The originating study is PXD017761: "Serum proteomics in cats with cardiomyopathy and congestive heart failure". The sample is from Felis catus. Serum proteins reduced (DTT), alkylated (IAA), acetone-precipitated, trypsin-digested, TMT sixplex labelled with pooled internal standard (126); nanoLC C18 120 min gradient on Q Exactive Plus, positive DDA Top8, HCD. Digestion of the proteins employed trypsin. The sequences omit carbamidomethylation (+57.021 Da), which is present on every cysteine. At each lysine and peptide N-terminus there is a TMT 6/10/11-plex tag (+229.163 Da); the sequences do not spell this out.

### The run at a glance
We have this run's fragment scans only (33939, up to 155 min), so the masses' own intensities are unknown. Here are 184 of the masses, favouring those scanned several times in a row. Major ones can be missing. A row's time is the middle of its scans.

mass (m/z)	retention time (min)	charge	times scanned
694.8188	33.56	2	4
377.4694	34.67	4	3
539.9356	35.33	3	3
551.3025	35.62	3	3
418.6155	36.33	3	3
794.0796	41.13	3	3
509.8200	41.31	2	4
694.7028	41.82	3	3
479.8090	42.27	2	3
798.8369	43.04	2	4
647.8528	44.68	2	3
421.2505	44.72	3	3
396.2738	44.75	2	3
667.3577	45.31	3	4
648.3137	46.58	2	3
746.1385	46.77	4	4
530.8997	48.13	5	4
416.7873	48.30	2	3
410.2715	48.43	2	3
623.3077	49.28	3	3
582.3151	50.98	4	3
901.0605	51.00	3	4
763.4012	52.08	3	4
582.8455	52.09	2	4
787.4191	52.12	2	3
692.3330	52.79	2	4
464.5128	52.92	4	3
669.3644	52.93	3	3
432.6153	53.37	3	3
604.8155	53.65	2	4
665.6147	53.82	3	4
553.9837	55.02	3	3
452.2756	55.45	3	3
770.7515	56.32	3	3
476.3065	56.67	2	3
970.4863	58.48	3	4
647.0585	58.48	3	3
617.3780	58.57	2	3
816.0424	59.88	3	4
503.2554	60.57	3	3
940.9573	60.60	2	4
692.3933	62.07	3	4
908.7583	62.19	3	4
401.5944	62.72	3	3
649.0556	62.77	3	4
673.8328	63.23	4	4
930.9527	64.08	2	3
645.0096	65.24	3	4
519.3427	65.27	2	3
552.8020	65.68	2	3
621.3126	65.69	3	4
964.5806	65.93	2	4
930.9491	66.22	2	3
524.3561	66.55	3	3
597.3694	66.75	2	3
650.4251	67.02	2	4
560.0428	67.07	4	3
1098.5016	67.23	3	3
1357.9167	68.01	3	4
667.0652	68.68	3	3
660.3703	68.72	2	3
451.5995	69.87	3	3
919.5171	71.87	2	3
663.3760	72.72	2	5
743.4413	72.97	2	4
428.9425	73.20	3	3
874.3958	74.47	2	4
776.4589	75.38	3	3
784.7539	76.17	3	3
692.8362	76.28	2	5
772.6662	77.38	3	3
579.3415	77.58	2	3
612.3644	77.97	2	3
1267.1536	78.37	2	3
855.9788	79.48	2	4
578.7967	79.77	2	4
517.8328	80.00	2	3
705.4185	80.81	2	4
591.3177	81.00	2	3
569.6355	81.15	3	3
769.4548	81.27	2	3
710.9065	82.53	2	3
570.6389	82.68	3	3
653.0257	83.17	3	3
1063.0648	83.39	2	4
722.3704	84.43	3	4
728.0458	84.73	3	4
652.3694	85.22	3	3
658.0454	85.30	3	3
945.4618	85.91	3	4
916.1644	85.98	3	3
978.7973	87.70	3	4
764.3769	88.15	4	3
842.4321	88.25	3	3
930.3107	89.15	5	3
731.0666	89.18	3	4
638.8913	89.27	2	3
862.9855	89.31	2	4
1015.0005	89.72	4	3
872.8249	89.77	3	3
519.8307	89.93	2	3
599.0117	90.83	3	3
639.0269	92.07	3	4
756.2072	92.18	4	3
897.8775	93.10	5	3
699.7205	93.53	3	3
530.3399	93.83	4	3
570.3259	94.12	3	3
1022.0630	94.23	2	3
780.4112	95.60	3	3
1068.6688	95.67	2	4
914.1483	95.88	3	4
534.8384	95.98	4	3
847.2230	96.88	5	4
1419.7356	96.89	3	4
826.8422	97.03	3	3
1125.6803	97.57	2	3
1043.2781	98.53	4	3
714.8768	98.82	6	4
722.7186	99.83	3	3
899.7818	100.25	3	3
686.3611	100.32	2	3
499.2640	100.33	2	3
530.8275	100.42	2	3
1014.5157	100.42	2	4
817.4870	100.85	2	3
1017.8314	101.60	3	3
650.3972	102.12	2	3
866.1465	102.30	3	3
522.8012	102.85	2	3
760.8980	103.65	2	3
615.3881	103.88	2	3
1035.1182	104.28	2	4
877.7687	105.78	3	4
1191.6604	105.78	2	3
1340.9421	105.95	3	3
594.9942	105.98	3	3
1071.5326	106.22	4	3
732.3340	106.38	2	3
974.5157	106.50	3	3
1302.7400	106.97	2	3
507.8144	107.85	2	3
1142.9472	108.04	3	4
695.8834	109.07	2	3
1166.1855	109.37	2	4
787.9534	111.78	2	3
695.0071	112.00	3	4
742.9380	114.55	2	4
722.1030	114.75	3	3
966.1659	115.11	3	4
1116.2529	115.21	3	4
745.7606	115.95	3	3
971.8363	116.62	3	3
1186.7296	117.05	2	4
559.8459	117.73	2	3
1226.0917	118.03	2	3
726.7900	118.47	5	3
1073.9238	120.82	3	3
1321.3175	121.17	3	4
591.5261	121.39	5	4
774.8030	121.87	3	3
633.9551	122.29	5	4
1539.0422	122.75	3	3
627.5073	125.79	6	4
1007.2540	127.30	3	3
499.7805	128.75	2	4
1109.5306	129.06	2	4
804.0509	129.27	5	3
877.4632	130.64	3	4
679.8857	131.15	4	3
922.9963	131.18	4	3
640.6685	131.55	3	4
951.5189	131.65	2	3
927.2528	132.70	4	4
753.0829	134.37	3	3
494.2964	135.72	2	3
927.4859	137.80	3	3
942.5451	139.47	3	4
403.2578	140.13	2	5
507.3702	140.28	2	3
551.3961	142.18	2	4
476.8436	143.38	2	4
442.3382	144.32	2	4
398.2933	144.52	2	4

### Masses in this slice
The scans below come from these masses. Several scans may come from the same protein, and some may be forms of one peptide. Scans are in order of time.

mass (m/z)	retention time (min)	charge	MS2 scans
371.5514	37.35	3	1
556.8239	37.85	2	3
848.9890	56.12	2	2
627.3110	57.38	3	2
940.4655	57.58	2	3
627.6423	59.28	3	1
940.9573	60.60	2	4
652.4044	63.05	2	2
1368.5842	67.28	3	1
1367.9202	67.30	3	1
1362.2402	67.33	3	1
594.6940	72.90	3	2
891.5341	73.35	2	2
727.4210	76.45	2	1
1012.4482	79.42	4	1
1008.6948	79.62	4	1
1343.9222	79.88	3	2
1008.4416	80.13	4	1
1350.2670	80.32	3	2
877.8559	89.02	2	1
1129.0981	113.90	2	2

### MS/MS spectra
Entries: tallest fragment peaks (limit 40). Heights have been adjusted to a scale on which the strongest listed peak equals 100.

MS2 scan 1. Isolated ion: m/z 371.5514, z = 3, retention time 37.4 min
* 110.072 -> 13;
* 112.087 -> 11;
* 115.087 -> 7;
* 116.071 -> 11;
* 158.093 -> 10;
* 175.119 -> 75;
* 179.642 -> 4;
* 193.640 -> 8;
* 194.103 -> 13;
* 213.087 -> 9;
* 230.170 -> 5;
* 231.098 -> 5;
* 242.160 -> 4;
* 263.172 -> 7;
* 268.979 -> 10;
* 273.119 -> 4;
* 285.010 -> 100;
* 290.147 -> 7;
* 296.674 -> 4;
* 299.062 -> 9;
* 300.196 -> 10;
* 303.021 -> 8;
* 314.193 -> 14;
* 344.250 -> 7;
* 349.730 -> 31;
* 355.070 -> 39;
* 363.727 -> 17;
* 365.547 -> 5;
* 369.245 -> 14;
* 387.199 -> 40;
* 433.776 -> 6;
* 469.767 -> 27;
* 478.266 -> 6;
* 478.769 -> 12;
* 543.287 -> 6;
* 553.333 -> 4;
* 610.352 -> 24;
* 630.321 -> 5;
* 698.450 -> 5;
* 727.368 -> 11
Proposed peptides:
1. RPSGVPDR - 0.99
Marked peaks:
| m/z | ion |
|---|---|
| 112.087 | immonium R-17 |
| 158.093 | y1-17 |
| 175.119 | y1 |
| 193.640 | b1^2 |
| 194.103 | y3^2 |
| 213.087 | PD internal |
| 230.170 | tag ion |
| 273.119 | y2-17 |
| 290.147 | y2 |
| 314.193 | b4^2 |
| 363.727 | b5^2 |
| 365.547 | precursor-18^3 |
| 387.199 | y3 |
| 469.767 | b7^2 |
| 543.287 | y5 |
| 553.333 | b3-17 |
| 610.352 | b4-17 |
| 630.321 | y6 |
| 727.368 | y7 |

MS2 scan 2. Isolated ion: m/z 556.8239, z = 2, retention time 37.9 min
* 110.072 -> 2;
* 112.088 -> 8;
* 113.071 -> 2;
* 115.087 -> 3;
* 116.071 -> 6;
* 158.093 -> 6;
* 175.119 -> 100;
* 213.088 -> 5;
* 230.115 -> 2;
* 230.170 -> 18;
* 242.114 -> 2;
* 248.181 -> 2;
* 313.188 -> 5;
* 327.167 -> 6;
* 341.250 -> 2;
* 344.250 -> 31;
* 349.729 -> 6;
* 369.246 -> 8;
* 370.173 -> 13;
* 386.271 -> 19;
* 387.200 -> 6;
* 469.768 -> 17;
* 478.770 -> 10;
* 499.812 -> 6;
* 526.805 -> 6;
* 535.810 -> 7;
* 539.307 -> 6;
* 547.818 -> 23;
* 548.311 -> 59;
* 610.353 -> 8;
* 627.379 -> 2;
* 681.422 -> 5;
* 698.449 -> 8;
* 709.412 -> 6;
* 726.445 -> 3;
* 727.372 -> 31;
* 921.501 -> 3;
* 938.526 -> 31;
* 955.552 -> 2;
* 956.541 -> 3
The same neutral mass as scan 1, in a different charge state. Recurring here: scan 1's b7^2, y1, y3 and y7.
Proposed peptides:
1. RPSGVPDR - 0.85
Marked peaks:
| m/z | ion |
|---|---|
| 112.088 | immonium R-17 |
| 158.093 | y1-17 |
| 175.119 | y1 |
| 213.088 | PD internal |
| 230.170 | tag ion |
| 242.114 | PSG internal |
| 370.173 | y3-17 |
| 386.271 | b1 |
| 387.200 | y3 |
| 469.768 | b7^2 |
| 547.818 | precursor-18^2 |
| 548.311 | precursor-17^2 |
| 610.353 | b4-17 |
| 627.379 | b4 |
| 698.449 | a5 |
| 709.412 | b5-17 |
| 726.445 | b5 |
| 727.372 | y7 |
| 921.501 | b7-17 |
| 938.526 | b7 |

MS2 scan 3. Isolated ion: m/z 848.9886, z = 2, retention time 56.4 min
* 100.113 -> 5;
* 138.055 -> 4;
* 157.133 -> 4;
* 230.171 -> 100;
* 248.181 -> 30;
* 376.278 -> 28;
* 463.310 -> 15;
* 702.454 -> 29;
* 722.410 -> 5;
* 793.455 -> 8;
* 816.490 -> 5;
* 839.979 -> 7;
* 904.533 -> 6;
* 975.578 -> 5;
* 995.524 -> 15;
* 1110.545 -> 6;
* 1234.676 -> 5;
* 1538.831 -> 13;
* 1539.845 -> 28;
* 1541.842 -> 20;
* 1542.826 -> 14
Proposed peptides:
1. KDMAACVSK - 0.99
Marked peaks:
| m/z | ion |
|---|---|
| 230.171 | tag ion |
| 376.278 | y1 |
| 463.310 | y2 |
| 702.454 | b2 |
| 722.410 | y4 |
| 793.455 | y5 |
| 839.979 | precursor-18^2 |
| 904.533 | b4 |
| 975.578 | b5 |
| 995.524 | y7 |
| 1110.545 | y8 |
| 1234.676 | b7 |

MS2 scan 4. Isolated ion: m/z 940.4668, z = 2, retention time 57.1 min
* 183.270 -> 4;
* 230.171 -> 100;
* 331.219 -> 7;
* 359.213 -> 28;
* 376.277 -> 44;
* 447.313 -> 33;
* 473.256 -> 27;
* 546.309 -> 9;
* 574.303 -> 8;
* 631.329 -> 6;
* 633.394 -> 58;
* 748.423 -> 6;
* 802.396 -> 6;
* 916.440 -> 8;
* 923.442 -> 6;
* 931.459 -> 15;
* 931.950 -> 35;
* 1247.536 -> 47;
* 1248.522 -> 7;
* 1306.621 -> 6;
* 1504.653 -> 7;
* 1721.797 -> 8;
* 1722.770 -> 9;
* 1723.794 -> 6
Proposed peptides:
1. ENTGGNNSEDWAK - 0.99
Marked peaks:
| m/z | ion |
|---|---|
| 230.171 | tag ion |
| 331.219 | a1 |
| 359.213 | b1 |
| 376.277 | y1 |
| 447.313 | y2 |
| 473.256 | b2 |
| 546.309 | a3 |
| 574.303 | b3 |
| 631.329 | b4 |
| 633.394 | y3 |
| 748.423 | y4 |
| 802.396 | b6 |
| 916.440 | b7 |
| 931.459 | precursor-18^2 |
| 931.950 | precursor-17^2 |
| 1247.536 | b10 |
| 1306.621 | y10 |
| 1504.653 | b12 |

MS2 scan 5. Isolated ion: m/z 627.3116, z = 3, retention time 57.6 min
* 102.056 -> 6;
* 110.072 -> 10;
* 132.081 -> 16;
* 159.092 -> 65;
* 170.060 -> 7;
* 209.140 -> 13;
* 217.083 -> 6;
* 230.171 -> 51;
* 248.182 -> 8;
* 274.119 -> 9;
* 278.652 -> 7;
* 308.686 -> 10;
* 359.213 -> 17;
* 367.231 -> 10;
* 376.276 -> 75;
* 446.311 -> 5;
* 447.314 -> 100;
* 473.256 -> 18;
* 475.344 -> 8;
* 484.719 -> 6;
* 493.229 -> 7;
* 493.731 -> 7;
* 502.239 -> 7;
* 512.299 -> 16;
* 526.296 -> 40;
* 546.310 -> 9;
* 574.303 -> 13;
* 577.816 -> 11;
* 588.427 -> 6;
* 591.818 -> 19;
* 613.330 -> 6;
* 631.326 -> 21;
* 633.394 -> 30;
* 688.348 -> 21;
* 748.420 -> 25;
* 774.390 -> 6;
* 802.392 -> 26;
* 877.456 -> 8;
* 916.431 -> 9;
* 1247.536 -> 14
The same neutral mass as scan 4, at another charge. The peaks in common include that scan's b4, b6, b7, b10, y1, y2, y3 and y4.
Proposed peptides:
1. ENTGGNNSEDWAK - 0.99
Marked peaks:
| m/z | ion |
|---|---|
| 102.056 | immonium E |
| 159.092 | immonium W |
| 217.083 | SE internal |
| 230.171 | tag ion |
| 308.686 | y3-17^2 |
| 359.213 | b1 |
| 376.276 | y1 |
| 447.314 | y2 |
| 473.256 | b2 |
| 546.310 | a3 |
| 574.303 | b3 |
| 631.326 | b4 |
| 633.394 | y3 |
| 688.348 | b5 |
| 748.420 | y4 |
| 774.390 | a6 |
| 802.392 | b6 |
| 877.456 | y5 |
| 916.431 | b7 |
| 1247.536 | b10 |

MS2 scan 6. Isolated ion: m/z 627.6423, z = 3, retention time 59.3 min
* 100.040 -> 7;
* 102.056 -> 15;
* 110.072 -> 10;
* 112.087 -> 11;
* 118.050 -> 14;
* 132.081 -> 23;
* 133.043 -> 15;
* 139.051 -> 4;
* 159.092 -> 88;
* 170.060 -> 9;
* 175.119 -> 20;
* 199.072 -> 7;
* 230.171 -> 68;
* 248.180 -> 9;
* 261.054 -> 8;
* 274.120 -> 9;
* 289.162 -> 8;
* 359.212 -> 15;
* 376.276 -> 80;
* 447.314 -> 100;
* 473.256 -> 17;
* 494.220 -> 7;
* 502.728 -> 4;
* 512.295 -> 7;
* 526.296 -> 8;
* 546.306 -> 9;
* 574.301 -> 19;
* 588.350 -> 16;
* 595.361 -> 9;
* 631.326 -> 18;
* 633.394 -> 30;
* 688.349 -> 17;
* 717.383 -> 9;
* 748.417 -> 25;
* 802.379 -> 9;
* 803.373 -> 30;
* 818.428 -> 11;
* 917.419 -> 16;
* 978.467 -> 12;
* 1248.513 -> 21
Against scan 4, the neutral mass is about 0.99 Da heavier. The peaks in common include scan 4's b1, b2, b3, b4, y1, y2, y3 and y4. Moved by the same mass: that scan's b6 to 803.373, b7 to 917.419, b10 to 1248.513.
Proposed peptides:
1. ENTGGN[+0.9840]NSEDWAK - 0.80
2. ENTGGNN[+0.9840]SEDWAK - 0.20
These differ only in where the modification sits.
Marked peaks, taking the likeliest candidate:
| m/z | ion |
|---|---|
| 102.056 | immonium E |
| 159.092 | immonium W |
| 230.171 | tag ion |
| 359.212 | b1 |
| 376.276 | y1 |
| 447.314 | y2 |
| 473.256 | b2 |
| 546.306 | a3 |
| 574.301 | b3 |
| 631.326 | b4 |
| 633.394 | y3 |
| 688.349 | b5 |
| 748.417 | y4 |
| 803.373 | b6 |
| 917.419 | b7 |
| 1248.513 | b10 |

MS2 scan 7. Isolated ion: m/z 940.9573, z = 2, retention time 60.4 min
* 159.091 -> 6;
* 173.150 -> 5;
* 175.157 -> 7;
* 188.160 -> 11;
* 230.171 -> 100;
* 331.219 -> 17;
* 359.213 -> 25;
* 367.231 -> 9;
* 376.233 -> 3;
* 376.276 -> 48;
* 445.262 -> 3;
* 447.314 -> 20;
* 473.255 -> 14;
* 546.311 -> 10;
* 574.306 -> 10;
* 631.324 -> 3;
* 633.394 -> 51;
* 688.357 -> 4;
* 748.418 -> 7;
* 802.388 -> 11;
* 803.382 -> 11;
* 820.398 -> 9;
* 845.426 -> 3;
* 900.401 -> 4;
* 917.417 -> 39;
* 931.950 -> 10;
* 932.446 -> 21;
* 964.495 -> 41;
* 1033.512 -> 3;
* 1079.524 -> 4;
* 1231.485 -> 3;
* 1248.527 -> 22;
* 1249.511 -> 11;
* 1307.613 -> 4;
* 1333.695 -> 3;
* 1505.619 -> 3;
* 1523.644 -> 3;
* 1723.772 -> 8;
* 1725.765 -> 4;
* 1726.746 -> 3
Against scan 4, this peptide measures about 0.98 Da heavier. Shared peaks include scan 4's b2, b3, b4, b6, y1, y2, y3 and y4. Moved by the same mass: scan 4's b7 to 917.417, b10 to 1248.527, b12 to 1505.619, y10 to 1307.613.
Proposed peptides:
1. ENTGGNN[+0.9840]SEDWAK - 0.99
Marked peaks:
| m/z | ion |
|---|---|
| 159.091 | immonium W |
| 230.171 | tag ion |
| 331.219 | a1 |
| 359.213 | b1 |
| 376.276 | y1 |
| 445.262 | a2 |
| 447.314 | y2 |
| 473.255 | b2 |
| 546.311 | a3 |
| 574.306 | b3 |
| 631.324 | b4 |
| 633.394 | y3 |
| 688.357 | b5 |
| 748.418 | y4 |
| 802.388 | b6 |
| 900.401 | b7-17 |
| 917.417 | b7 |
| 931.950 | precursor-18^2 |
| 932.446 | precursor-17^2 |
| 964.495 | y6 |
| 1079.524 | y7 |
| 1231.485 | b10-17 |
| 1248.527 | b10 |
| 1307.613 | y10 |
| 1505.619 | b12 |

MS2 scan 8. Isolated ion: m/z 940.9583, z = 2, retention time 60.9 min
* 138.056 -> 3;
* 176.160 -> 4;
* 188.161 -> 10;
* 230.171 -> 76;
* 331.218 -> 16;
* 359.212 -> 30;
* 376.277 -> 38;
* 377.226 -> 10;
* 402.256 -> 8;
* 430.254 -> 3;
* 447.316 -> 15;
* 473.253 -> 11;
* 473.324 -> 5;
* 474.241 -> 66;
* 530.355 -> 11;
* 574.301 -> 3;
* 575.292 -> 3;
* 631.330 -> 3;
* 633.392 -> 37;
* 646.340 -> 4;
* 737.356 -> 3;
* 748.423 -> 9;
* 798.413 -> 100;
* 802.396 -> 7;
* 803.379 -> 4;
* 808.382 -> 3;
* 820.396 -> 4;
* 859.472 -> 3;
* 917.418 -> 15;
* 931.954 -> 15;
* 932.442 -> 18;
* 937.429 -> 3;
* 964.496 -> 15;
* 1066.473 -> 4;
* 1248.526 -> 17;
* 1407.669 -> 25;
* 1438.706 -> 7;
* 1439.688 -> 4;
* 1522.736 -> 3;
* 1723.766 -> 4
The same precursor as scan 7. A modification may sit on another residue here, which would move the fragments between the two sites. Shared peaks include that scan's b1, b7, b10, y1, y2, y3, y4 and y6.
Proposed peptides:
1. EN[+0.9840]TGGNNSEDWAK - 0.55
2. ENTGGNN[+0.9840]SEDWAK - 0.40
These differ only in where the modification sits.
Marked peaks, taking the likeliest candidate:
| m/z | ion |
|---|---|
| 230.171 | tag ion |
| 331.218 | a1 |
| 359.212 | b1 |
| 376.277 | y1 |
| 447.316 | y2 |
| 474.241 | b2 |
| 575.292 | b3 |
| 633.392 | y3 |
| 748.423 | y4 |
| 803.379 | b6 |
| 917.418 | b7 |
| 931.954 | precursor-18^2 |
| 932.442 | precursor-17^2 |
| 964.496 | y6 |
| 1248.526 | b10 |
| 1407.669 | y11 |

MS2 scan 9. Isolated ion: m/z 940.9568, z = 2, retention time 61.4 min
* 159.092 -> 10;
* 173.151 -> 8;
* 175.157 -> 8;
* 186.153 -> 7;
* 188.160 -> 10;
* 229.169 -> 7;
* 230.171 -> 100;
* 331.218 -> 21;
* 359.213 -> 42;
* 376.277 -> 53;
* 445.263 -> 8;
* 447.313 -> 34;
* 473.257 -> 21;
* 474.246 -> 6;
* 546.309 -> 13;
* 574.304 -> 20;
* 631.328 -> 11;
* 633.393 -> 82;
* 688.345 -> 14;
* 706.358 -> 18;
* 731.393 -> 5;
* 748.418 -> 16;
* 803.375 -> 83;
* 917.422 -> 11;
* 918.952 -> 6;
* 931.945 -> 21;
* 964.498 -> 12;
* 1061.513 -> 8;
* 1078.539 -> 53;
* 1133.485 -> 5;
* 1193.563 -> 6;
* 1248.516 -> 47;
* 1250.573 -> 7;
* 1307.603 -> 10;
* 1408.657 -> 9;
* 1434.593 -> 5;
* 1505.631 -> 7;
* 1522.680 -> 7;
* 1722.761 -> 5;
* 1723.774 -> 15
The same precursor as scan 7. A modification may sit on another residue here, which would move the fragments between the two sites. Shared peaks include scan 7's b10, b12, y1, y2, y3, y4, y6 and y10.
Proposed peptides:
1. ENTGGN[+0.9840]NSEDWAK - 0.99
Marked peaks:
| m/z | ion |
|---|---|
| 159.092 | immonium W |
| 230.171 | tag ion |
| 331.218 | a1 |
| 359.213 | b1 |
| 376.277 | y1 |
| 445.263 | a2 |
| 447.313 | y2 |
| 473.257 | b2 |
| 546.309 | a3 |
| 574.304 | b3 |
| 631.328 | b4 |
| 633.393 | y3 |
| 688.345 | b5 |
| 731.393 | y4-17 |
| 748.418 | y4 |
| 803.375 | b6 |
| 917.422 | b7 |
| 931.945 | precursor-18^2 |
| 964.498 | y6 |
| 1061.513 | y7-17 |
| 1078.539 | y7 |
| 1133.485 | b9 |
| 1193.563 | y8 |
| 1248.516 | b10 |
| 1250.573 | y9 |
| 1307.603 | y10 |
| 1408.657 | y11 |
| 1434.593 | b11 |
| 1505.631 | b12 |
| 1522.680 | y12 |

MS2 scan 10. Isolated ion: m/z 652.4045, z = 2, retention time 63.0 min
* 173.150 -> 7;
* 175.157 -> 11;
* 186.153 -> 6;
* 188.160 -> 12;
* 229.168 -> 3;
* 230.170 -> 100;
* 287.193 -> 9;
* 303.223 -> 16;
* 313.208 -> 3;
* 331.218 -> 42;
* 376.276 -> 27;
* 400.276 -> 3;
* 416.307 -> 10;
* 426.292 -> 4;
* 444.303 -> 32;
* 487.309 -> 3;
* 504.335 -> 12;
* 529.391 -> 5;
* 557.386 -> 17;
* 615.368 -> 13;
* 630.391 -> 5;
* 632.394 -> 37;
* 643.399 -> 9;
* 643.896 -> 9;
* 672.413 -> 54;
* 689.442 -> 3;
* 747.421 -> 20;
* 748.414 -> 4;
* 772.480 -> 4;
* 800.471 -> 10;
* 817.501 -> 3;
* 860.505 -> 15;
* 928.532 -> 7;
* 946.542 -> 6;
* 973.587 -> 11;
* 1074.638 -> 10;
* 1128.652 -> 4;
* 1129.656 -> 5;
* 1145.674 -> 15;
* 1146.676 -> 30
Proposed peptides:
1. TLLDQQK - 0.99
Marked peaks:
| m/z | ion |
|---|---|
| 230.170 | tag ion |
| 303.223 | a1 |
| 331.218 | b1 |
| 376.276 | y1 |
| 416.307 | a2 |
| 426.292 | b2-18 |
| 444.303 | b2 |
| 487.309 | y2-17 |
| 504.335 | y2 |
| 529.391 | a3 |
| 557.386 | b3 |
| 615.368 | y3-17 |
| 632.394 | y3 |
| 643.399 | precursor-18^2 |
| 643.896 | precursor-17^2 |
| 672.413 | b4 |
| 747.421 | y4 |
| 772.480 | a5 |
| 800.471 | b5 |
| 860.505 | y5 |
| 928.532 | b6 |
| 973.587 | y6 |

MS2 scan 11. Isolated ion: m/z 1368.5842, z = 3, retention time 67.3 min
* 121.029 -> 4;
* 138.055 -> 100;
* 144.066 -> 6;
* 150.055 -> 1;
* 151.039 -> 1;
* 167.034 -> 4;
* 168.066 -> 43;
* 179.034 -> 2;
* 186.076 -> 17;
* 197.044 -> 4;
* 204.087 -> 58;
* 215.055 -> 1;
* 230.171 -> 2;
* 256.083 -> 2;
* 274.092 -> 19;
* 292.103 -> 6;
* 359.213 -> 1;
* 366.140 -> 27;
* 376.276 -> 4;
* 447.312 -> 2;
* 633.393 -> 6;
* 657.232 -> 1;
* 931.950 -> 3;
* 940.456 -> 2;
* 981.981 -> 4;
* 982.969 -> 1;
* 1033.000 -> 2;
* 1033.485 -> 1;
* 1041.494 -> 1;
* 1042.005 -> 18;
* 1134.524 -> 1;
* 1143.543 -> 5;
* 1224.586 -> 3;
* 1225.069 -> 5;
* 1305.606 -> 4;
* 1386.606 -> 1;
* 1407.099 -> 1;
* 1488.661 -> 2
Proposed peptides:
1. ENTGGNNSEDWAK carrying about 2223 Da of N-glycan of unsettled composition, taking the precursor as the M+1 isotope peak - 0.90
Marked peaks:
| m/z | ion |
|---|---|
| 138.055 | oxonium HexNAc fragment |
| 144.066 | oxonium HexNAc fragment |
| 168.066 | oxonium HexNAc-2H2O |
| 186.076 | oxonium HexNAc-H2O |
| 204.087 | oxonium HexNAc |
| 230.171 | tag ion |
| 359.213 | b1 |
| 366.140 | oxonium HexHexNAc |
| 376.276 | y1 |
| 447.312 | y2 |
| 633.393 | y3 |
| 940.456 | Y0^2 |
| 1042.005 | Y1^2 |
| 1143.543 | Y2^2 |
| 1224.586 | Y3^2 |
| 1305.606 | Y4^2 |
| 1386.606 | Y5^2 |

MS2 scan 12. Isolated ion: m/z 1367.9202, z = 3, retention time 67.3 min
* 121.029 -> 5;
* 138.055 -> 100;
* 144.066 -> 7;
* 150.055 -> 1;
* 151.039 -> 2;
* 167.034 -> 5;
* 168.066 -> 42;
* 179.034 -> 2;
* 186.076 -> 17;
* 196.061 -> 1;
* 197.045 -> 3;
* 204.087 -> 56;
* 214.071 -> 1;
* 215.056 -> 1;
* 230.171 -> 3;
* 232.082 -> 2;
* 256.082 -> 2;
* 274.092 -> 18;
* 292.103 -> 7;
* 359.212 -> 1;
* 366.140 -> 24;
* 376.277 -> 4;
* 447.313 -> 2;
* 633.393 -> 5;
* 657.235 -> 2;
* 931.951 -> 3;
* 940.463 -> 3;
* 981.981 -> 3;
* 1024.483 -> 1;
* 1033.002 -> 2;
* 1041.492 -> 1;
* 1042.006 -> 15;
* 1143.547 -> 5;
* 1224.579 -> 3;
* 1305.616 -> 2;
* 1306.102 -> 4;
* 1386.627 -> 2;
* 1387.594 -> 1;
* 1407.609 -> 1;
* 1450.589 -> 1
Proposed peptides:
1. ENTGGNNSEDWAK carrying about 2222 Da of N-glycan of unsettled composition - 0.90
Marked peaks:
| m/z | ion |
|---|---|
| 138.055 | oxonium HexNAc fragment |
| 144.066 | oxonium HexNAc fragment |
| 168.066 | oxonium HexNAc-2H2O |
| 186.076 | oxonium HexNAc-H2O |
| 204.087 | oxonium HexNAc |
| 230.171 | tag ion |
| 274.092 | oxonium NeuAc-H2O |
| 292.103 | oxonium NeuAc |
| 359.212 | b1 |
| 366.140 | oxonium HexHexNAc |
| 376.277 | y1 |
| 447.313 | y2 |
| 633.393 | y3 |
| 657.235 | oxonium HexHexNAcNeuAc |
| 940.463 | Y0^2 |
| 1042.006 | Y1^2 |
| 1143.547 | Y2^2 |
| 1224.579 | Y3^2 |
| 1305.616 | Y4^2 |
| 1386.627 | Y5^2 |

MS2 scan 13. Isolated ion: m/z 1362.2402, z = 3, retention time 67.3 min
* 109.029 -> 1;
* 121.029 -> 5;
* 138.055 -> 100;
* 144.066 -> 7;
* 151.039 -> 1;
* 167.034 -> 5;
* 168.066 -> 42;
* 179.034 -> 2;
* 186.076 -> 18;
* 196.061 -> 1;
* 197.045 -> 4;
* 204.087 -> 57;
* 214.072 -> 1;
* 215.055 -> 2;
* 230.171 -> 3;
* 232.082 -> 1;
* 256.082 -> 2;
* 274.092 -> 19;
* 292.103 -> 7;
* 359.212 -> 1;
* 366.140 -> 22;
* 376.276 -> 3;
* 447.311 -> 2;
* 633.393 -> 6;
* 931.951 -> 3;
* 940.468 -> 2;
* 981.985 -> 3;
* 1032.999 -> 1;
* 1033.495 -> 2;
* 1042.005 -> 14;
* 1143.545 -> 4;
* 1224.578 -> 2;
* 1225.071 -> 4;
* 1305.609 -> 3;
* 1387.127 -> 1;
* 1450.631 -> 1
Proposed peptides:
1. ENTGGN[+2204.7724]NSEDWAK - 0.90
Marked peaks:
| m/z | ion |
|---|---|
| 138.055 | oxonium HexNAc fragment |
| 144.066 | oxonium HexNAc fragment |
| 168.066 | oxonium HexNAc-2H2O |
| 186.076 | oxonium HexNAc-H2O |
| 204.087 | oxonium HexNAc |
| 230.171 | tag ion |
| 274.092 | oxonium NeuAc-H2O |
| 292.103 | oxonium NeuAc |
| 359.212 | b1 |
| 366.140 | oxonium HexHexNAc |
| 376.276 | y1 |
| 447.311 | y2 |
| 633.393 | y3 |
| 940.468 | Y0^2 |
| 1042.005 | Y1^2 |
| 1143.545 | Y2^2 |
| 1224.578 | Y3^2 |
| 1225.071 | Y3^2 M+1 |
| 1305.609 | Y4^2 |

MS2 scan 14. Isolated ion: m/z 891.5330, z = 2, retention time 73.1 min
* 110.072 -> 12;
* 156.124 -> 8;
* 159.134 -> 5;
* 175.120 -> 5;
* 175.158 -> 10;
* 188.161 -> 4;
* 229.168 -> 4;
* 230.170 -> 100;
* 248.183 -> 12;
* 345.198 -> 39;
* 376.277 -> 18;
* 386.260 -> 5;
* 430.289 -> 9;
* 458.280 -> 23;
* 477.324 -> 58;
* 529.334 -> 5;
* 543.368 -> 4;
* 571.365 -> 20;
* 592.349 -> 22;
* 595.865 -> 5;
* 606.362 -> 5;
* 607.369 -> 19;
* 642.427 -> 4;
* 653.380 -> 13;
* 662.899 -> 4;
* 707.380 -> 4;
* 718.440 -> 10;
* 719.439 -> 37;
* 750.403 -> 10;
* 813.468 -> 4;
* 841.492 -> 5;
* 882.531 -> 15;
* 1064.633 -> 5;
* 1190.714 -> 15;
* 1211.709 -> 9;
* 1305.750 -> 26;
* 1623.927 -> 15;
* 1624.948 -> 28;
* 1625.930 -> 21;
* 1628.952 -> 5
Proposed peptides:
1. DLLFKDDTK - 0.99
Marked peaks:
| m/z | ion |
|---|---|
| 230.170 | tag ion |
| 345.198 | b1 |
| 376.277 | y1 |
| 430.289 | a2 |
| 458.280 | b2 |
| 477.324 | y2 |
| 543.368 | a3 |
| 571.365 | b3 |
| 592.349 | y3 |
| 595.865 | b6^2 |
| 606.362 | y6^2 |
| 653.380 | b7^2 |
| 662.899 | y7^2 |
| 707.380 | y4 |
| 718.440 | b4 |
| 719.439 | y8^2 |
| 882.531 | precursor-18^2 |
| 1064.633 | y5 |
| 1190.714 | b6 |
| 1211.709 | y6 |
| 1305.750 | b7 |

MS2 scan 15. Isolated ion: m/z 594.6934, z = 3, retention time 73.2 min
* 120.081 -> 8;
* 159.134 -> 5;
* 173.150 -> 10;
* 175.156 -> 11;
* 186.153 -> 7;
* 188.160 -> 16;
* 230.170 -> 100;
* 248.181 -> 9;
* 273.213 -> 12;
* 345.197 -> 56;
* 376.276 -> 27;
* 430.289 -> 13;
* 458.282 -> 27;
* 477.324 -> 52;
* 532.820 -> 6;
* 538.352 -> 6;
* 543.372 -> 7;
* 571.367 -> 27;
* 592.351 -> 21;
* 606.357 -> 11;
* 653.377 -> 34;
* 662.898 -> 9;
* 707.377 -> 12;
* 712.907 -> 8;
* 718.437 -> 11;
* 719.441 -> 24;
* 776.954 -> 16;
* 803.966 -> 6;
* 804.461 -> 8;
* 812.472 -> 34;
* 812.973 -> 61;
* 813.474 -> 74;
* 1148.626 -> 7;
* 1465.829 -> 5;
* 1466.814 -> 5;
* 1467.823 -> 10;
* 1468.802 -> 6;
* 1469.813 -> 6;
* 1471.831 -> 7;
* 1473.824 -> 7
Same neutral mass as scan 14, in a different charge state and at about the same time. The peaks in common include scan 14's b7^2, y1, y2, y3, y4, y6^2, y7^2 and y8^2.
Proposed peptides:
1. DLLFKDDTK - 0.99
Marked peaks:
| m/z | ion |
|---|---|
| 120.081 | immonium F |
| 230.170 | tag ion |
| 345.197 | b1 |
| 376.276 | y1 |
| 430.289 | a2 |
| 458.282 | b2 |
| 477.324 | y2 |
| 532.820 | y5^2 |
| 538.352 | b5^2 |
| 543.372 | a3 |
| 571.367 | b3 |
| 592.351 | y3 |
| 606.357 | y6^2 |
| 653.377 | b7^2 |
| 662.898 | y7^2 |
| 707.377 | y4 |
| 718.437 | b4 |
| 719.441 | y8^2 |

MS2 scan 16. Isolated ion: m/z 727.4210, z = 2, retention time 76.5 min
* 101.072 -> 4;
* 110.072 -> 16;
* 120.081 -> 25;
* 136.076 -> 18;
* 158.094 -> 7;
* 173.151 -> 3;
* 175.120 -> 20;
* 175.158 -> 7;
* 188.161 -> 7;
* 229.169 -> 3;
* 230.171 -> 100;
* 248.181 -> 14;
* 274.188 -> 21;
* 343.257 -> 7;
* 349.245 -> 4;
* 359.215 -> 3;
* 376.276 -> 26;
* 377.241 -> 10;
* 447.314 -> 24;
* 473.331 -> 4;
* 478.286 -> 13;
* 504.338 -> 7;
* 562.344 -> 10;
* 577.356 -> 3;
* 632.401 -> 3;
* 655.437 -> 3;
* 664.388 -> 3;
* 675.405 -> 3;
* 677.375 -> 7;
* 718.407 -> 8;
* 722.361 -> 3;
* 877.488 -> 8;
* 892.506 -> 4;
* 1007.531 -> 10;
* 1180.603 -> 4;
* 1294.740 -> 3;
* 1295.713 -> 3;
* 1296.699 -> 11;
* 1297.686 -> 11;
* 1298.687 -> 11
Proposed peptides:
1. FTVLDSQ[+0.9840]GK - 0.95
Marked peaks:
| m/z | ion |
|---|---|
| 120.081 | immonium F |
| 230.171 | tag ion |
| 349.245 | a1 |
| 376.276 | y1 |
| 377.241 | b1 |
| 478.286 | b2 |
| 562.344 | y3 |
| 577.356 | b3 |
| 718.407 | precursor-18^2 |
| 877.488 | y6 |
| 892.506 | b6 |

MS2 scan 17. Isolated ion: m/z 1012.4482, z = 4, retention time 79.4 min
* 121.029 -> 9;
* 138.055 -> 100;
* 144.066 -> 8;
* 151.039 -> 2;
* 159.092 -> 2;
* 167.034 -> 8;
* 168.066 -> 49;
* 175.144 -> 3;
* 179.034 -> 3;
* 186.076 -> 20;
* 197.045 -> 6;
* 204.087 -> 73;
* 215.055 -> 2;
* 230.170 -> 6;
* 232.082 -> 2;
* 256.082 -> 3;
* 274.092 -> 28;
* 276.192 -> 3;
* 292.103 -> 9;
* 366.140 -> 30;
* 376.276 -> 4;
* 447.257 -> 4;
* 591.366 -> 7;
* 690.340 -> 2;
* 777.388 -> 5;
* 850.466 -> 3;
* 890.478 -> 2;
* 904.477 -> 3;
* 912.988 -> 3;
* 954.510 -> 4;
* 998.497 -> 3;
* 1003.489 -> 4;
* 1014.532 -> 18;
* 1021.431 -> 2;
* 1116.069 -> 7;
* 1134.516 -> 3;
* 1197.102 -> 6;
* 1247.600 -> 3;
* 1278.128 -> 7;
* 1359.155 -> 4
Proposed peptides:
1. NSSLCALCVGSAK, glycosylated (about 2222 Da of glycan, composition uncertain) - 0.90
Marked peaks:
| m/z | ion |
|---|---|
| 138.055 | oxonium HexNAc fragment |
| 144.066 | oxonium HexNAc fragment |
| 168.066 | oxonium HexNAc-2H2O |
| 186.076 | oxonium HexNAc-H2O |
| 204.087 | oxonium HexNAc |
| 230.170 | tag ion |
| 274.092 | oxonium NeuAc-H2O |
| 292.103 | oxonium NeuAc |
| 366.140 | oxonium HexHexNAc |
| 376.276 | y1 |
| 591.366 | y4 |
| 850.466 | y6 |
| 912.988 | Y0^2 |
| 1014.532 | Y1^2 |
| 1116.069 | Y2^2 |
| 1197.102 | Y3^2 |
| 1278.128 | Y4^2 |
| 1359.155 | Y5^2 |

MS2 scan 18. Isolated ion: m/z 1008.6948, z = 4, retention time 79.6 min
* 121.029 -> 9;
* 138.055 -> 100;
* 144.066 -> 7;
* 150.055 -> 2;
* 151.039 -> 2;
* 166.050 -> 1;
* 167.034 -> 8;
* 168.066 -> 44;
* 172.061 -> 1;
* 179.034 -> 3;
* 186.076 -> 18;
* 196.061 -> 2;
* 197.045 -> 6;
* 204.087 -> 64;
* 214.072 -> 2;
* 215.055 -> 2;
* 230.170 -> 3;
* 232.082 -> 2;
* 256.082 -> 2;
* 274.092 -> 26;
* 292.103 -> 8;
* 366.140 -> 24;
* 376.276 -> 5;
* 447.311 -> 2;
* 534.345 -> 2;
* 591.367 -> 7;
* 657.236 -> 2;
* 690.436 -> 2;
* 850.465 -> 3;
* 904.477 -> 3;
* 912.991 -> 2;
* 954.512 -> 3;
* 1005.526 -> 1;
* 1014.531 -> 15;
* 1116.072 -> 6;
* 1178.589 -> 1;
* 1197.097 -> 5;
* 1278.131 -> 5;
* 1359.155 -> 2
Proposed peptides:
1. N[+2204.7724]SSLCALCVGSAK via the M+2 peak - 0.90
Marked peaks:
| m/z | ion |
|---|---|
| 138.055 | oxonium HexNAc fragment |
| 144.066 | oxonium HexNAc fragment |
| 168.066 | oxonium HexNAc-2H2O |
| 186.076 | oxonium HexNAc-H2O |
| 204.087 | oxonium HexNAc |
| 230.170 | tag ion |
| 274.092 | oxonium NeuAc-H2O |
| 292.103 | oxonium NeuAc |
| 366.140 | oxonium HexHexNAc |
| 376.276 | y1 |
| 447.311 | y2 |
| 534.345 | y3 |
| 591.367 | y4 |
| 657.236 | oxonium HexHexNAcNeuAc |
| 690.436 | y5 |
| 850.465 | y6 |
| 912.991 | Y0^2 |
| 1014.531 | Y1^2 |
| 1116.072 | Y2^2 |
| 1197.097 | Y3^2 |
| 1278.131 | Y4^2 |
| 1359.155 | Y5^2 |

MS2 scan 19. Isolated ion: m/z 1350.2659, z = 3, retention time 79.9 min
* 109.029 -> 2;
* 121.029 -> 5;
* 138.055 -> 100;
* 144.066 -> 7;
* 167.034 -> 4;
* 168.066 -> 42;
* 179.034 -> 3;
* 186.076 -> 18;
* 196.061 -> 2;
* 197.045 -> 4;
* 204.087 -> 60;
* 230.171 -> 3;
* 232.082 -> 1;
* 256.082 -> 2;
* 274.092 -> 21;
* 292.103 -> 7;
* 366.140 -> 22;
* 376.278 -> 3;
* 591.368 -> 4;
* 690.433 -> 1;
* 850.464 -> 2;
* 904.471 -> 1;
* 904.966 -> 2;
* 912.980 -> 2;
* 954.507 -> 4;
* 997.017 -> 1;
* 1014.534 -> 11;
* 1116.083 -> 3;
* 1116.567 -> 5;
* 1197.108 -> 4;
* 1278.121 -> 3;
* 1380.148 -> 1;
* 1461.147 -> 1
Proposed peptides:
1. NSSLCALCVGSAK plus an N-glycan near 2223 Da; its composition is open, taking the precursor as the M+1 isotope peak - 0.90
Marked peaks:
| m/z | ion |
|---|---|
| 138.055 | oxonium HexNAc fragment |
| 144.066 | oxonium HexNAc fragment |
| 168.066 | oxonium HexNAc-2H2O |
| 186.076 | oxonium HexNAc-H2O |
| 204.087 | oxonium HexNAc |
| 230.171 | tag ion |
| 366.140 | oxonium HexHexNAc |
| 376.278 | y1 |
| 591.368 | y4 |
| 690.433 | y5 |
| 850.464 | y6 |
| 912.980 | Y0^2 |
| 1014.534 | Y1^2 |
| 1116.083 | Y2^2 |
| 1197.108 | Y3^2 |
| 1278.121 | Y4^2 |

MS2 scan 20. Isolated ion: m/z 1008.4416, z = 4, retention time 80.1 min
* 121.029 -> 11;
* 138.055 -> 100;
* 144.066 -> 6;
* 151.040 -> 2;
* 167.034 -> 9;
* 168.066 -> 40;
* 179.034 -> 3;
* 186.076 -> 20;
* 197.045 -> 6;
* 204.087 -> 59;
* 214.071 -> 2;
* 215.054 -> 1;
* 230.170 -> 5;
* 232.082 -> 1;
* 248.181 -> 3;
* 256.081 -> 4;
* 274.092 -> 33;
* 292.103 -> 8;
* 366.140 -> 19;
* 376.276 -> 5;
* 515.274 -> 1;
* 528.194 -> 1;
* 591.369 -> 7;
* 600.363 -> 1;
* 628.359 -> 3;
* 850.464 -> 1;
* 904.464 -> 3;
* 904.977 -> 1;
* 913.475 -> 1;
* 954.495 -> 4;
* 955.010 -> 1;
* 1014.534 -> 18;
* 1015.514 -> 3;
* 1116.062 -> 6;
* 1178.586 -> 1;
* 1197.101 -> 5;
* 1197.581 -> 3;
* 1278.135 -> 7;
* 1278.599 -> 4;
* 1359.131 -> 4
Proposed peptides:
1. N[+2204.7724]SSLCALCVGSAK via the M+1 peak - 0.90
Marked peaks:
| m/z | ion |
|---|---|
| 138.055 | oxonium HexNAc fragment |
| 144.066 | oxonium HexNAc fragment |
| 168.066 | oxonium HexNAc-2H2O |
| 186.076 | oxonium HexNAc-H2O |
| 204.087 | oxonium HexNAc |
| 230.170 | tag ion |
| 274.092 | oxonium NeuAc-H2O |
| 292.103 | oxonium NeuAc |
| 366.140 | oxonium HexHexNAc |
| 376.276 | y1 |
| 528.194 | oxonium Hex2HexNAc |
| 591.369 | y4 |
| 850.464 | y6 |
| 1014.534 | Y1^2 |
| 1116.062 | Y2^2 |
| 1197.101 | Y3^2 |
| 1278.135 | Y4^2 |
| 1359.131 | Y5^2 |

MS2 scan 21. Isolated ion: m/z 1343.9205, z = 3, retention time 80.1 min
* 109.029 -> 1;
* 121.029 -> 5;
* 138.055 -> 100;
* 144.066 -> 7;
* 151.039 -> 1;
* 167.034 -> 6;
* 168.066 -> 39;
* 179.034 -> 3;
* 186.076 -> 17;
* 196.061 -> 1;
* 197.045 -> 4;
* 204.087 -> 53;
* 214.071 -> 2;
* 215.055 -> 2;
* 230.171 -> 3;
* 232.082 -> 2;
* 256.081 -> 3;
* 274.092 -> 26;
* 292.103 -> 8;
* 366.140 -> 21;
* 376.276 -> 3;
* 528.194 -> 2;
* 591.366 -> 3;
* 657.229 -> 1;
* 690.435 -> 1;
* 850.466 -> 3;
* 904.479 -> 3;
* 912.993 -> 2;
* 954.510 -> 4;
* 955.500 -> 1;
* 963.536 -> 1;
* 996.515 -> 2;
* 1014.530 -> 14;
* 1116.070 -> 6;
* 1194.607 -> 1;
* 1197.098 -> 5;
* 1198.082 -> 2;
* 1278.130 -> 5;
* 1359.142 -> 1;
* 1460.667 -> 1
Proposed peptides:
1. N[+2204.7724]SSLCALCVGSAK - 0.90
Marked peaks:
| m/z | ion |
|---|---|
| 138.055 | oxonium HexNAc fragment |
| 144.066 | oxonium HexNAc fragment |
| 168.066 | oxonium HexNAc-2H2O |
| 186.076 | oxonium HexNAc-H2O |
| 204.087 | oxonium HexNAc |
| 230.171 | tag ion |
| 274.092 | oxonium NeuAc-H2O |
| 292.103 | oxonium NeuAc |
| 366.140 | oxonium HexHexNAc |
| 376.276 | y1 |
| 528.194 | oxonium Hex2HexNAc |
| 591.366 | y4 |
| 657.229 | oxonium HexHexNAcNeuAc |
| 690.435 | y5 |
| 850.466 | y6 |
| 912.993 | Y0^2 |
| 1014.530 | Y1^2 |
| 1116.070 | Y2^2 |
| 1194.607 | y9 |
| 1197.098 | Y3^2 |
| 1278.130 | Y4^2 |
| 1359.142 | Y5^2 |

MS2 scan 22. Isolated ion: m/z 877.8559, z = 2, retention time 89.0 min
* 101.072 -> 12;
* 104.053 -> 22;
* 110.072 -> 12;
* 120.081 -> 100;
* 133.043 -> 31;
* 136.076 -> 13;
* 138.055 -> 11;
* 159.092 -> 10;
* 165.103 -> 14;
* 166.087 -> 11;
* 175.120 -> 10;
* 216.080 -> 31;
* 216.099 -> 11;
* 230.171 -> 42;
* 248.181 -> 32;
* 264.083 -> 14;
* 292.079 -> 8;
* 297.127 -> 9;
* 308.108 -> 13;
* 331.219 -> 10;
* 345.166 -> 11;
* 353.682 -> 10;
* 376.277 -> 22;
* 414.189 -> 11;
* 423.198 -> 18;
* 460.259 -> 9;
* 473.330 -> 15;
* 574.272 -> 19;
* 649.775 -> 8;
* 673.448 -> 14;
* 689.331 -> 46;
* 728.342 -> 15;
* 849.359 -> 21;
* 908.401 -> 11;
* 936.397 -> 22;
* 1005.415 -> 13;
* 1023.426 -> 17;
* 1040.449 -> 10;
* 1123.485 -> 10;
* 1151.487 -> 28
Proposed peptides:
1. TENDCSSQFCMF - 0.99
Marked peaks:
| m/z | ion |
|---|---|
| 101.072 | immonium Q |
| 104.053 | immonium M |
| 120.081 | immonium F |
| 133.043 | immonium C(cam) |
| 166.087 | y1 |
| 216.099 | SQ internal |
| 230.171 | tag ion |
| 264.083 | CM-28 internal |
| 292.079 | CM internal |
| 297.127 | y2 |
| 308.108 | FC internal |
| 331.219 | b1 |
| 460.259 | b2 |
| 689.331 | b4 |
| 849.359 | b5 |
| 908.401 | a6 |
| 936.397 | b6 |
| 1005.415 | b7-18 |
| 1023.426 | b7 |
| 1123.485 | a8 |
| 1151.487 | b8 |

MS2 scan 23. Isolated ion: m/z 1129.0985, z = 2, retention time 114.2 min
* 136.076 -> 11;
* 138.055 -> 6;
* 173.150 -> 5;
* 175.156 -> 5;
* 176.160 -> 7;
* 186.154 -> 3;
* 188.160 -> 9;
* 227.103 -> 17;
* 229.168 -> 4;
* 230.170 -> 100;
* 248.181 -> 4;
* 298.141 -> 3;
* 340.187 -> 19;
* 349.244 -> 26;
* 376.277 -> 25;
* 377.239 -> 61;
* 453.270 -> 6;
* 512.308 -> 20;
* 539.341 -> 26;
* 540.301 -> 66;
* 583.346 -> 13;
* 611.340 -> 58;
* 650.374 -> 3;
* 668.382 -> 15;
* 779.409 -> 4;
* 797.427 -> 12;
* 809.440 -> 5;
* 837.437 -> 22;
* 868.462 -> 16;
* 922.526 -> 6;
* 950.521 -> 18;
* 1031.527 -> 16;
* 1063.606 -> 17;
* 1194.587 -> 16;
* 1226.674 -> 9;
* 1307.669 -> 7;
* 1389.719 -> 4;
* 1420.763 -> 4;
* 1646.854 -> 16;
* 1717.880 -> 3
Proposed peptides: not identified

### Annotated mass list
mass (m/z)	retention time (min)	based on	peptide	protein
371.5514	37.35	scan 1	RPSGVPDR	Ig lambda variable (A0A291NH88)
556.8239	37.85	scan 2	RPSGVPDR	Ig lambda variable (A0A291NH88)
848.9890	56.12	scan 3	KDMAACVSK	Serotransferrin (A0ABI7XZV6)
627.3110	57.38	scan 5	ENTGGNNSEDWAK	Serotransferrin (A0ABI7XZV6)
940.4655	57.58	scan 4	ENTGGNNSEDWAK	Serotransferrin (A0ABI7XZV6)
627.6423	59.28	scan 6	ENTGGN[+0.9840]NSEDWAK (site uncertain)	Serotransferrin (A0ABI7XZV6)
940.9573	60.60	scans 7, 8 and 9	ENTGGNN[+0.9840]SEDWAK	Serotransferrin (A0ABI7XZV6)
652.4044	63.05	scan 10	TLLDQQK	Serotransferrin (A0ABI7XZV6)
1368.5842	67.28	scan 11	ENTGGNNSEDWAK plus an N-glycan near 2223 Da; its composition is open, taking the precursor as the M+1 isotope peak	Serotransferrin (A0ABI7XZV6)
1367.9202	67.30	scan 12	ENTGGNNSEDWAK carrying about 2222 Da of N-glycan of unsettled composition	Serotransferrin (A0ABI7XZV6)
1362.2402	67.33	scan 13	ENTGGN[+2204.7724]NSEDWAK	Serotransferrin (A0ABI7XZV6)
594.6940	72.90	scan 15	DLLFKDDTK	Serotransferrin (A0ABI7XZV6)
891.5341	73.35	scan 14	DLLFKDDTK	Serotransferrin (A0ABI7XZV6)
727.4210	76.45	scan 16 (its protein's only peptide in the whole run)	FTVLDSQ[+0.9840]GK	UGGT1 (rests on one peptide)
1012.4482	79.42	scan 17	NSSLCALCVGSAK, glycosylated (about 2222 Da of glycan, composition uncertain)	Serotransferrin (A0ABI7XZV6)
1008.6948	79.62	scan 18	N[+2204.7724]SSLCALCVGSAK via the M+2 peak	Serotransferrin (A0ABI7XZV6)
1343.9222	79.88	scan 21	N[+2204.7724]SSLCALCVGSAK	Serotransferrin (A0ABI7XZV6)
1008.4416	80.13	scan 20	N[+2204.7724]SSLCALCVGSAK via the M+1 peak	Serotransferrin (A0ABI7XZV6)
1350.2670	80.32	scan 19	NSSLCALCVGSAK plus an N-glycan near 2223 Da; its composition is open, taking the precursor as the M+1 isotope peak	Serotransferrin (A0ABI7XZV6)
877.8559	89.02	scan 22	TENDCSSQFCMF	Serotransferrin (A0ABI7XZV6)
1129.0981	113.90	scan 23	unassigned	-

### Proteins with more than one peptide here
- Scans 3, 4, 5, 6, 7, 8, 9, 10, 11, 12, 13, 14, 15, 17, 18, 19, 20, 21 and 22: 6 peptides of Serotransferrin (TF, A0ABI7XZV6). These scans cover residues 517-529, 569-581, 620-635, 640-651 and 657-665 of its 708 residues.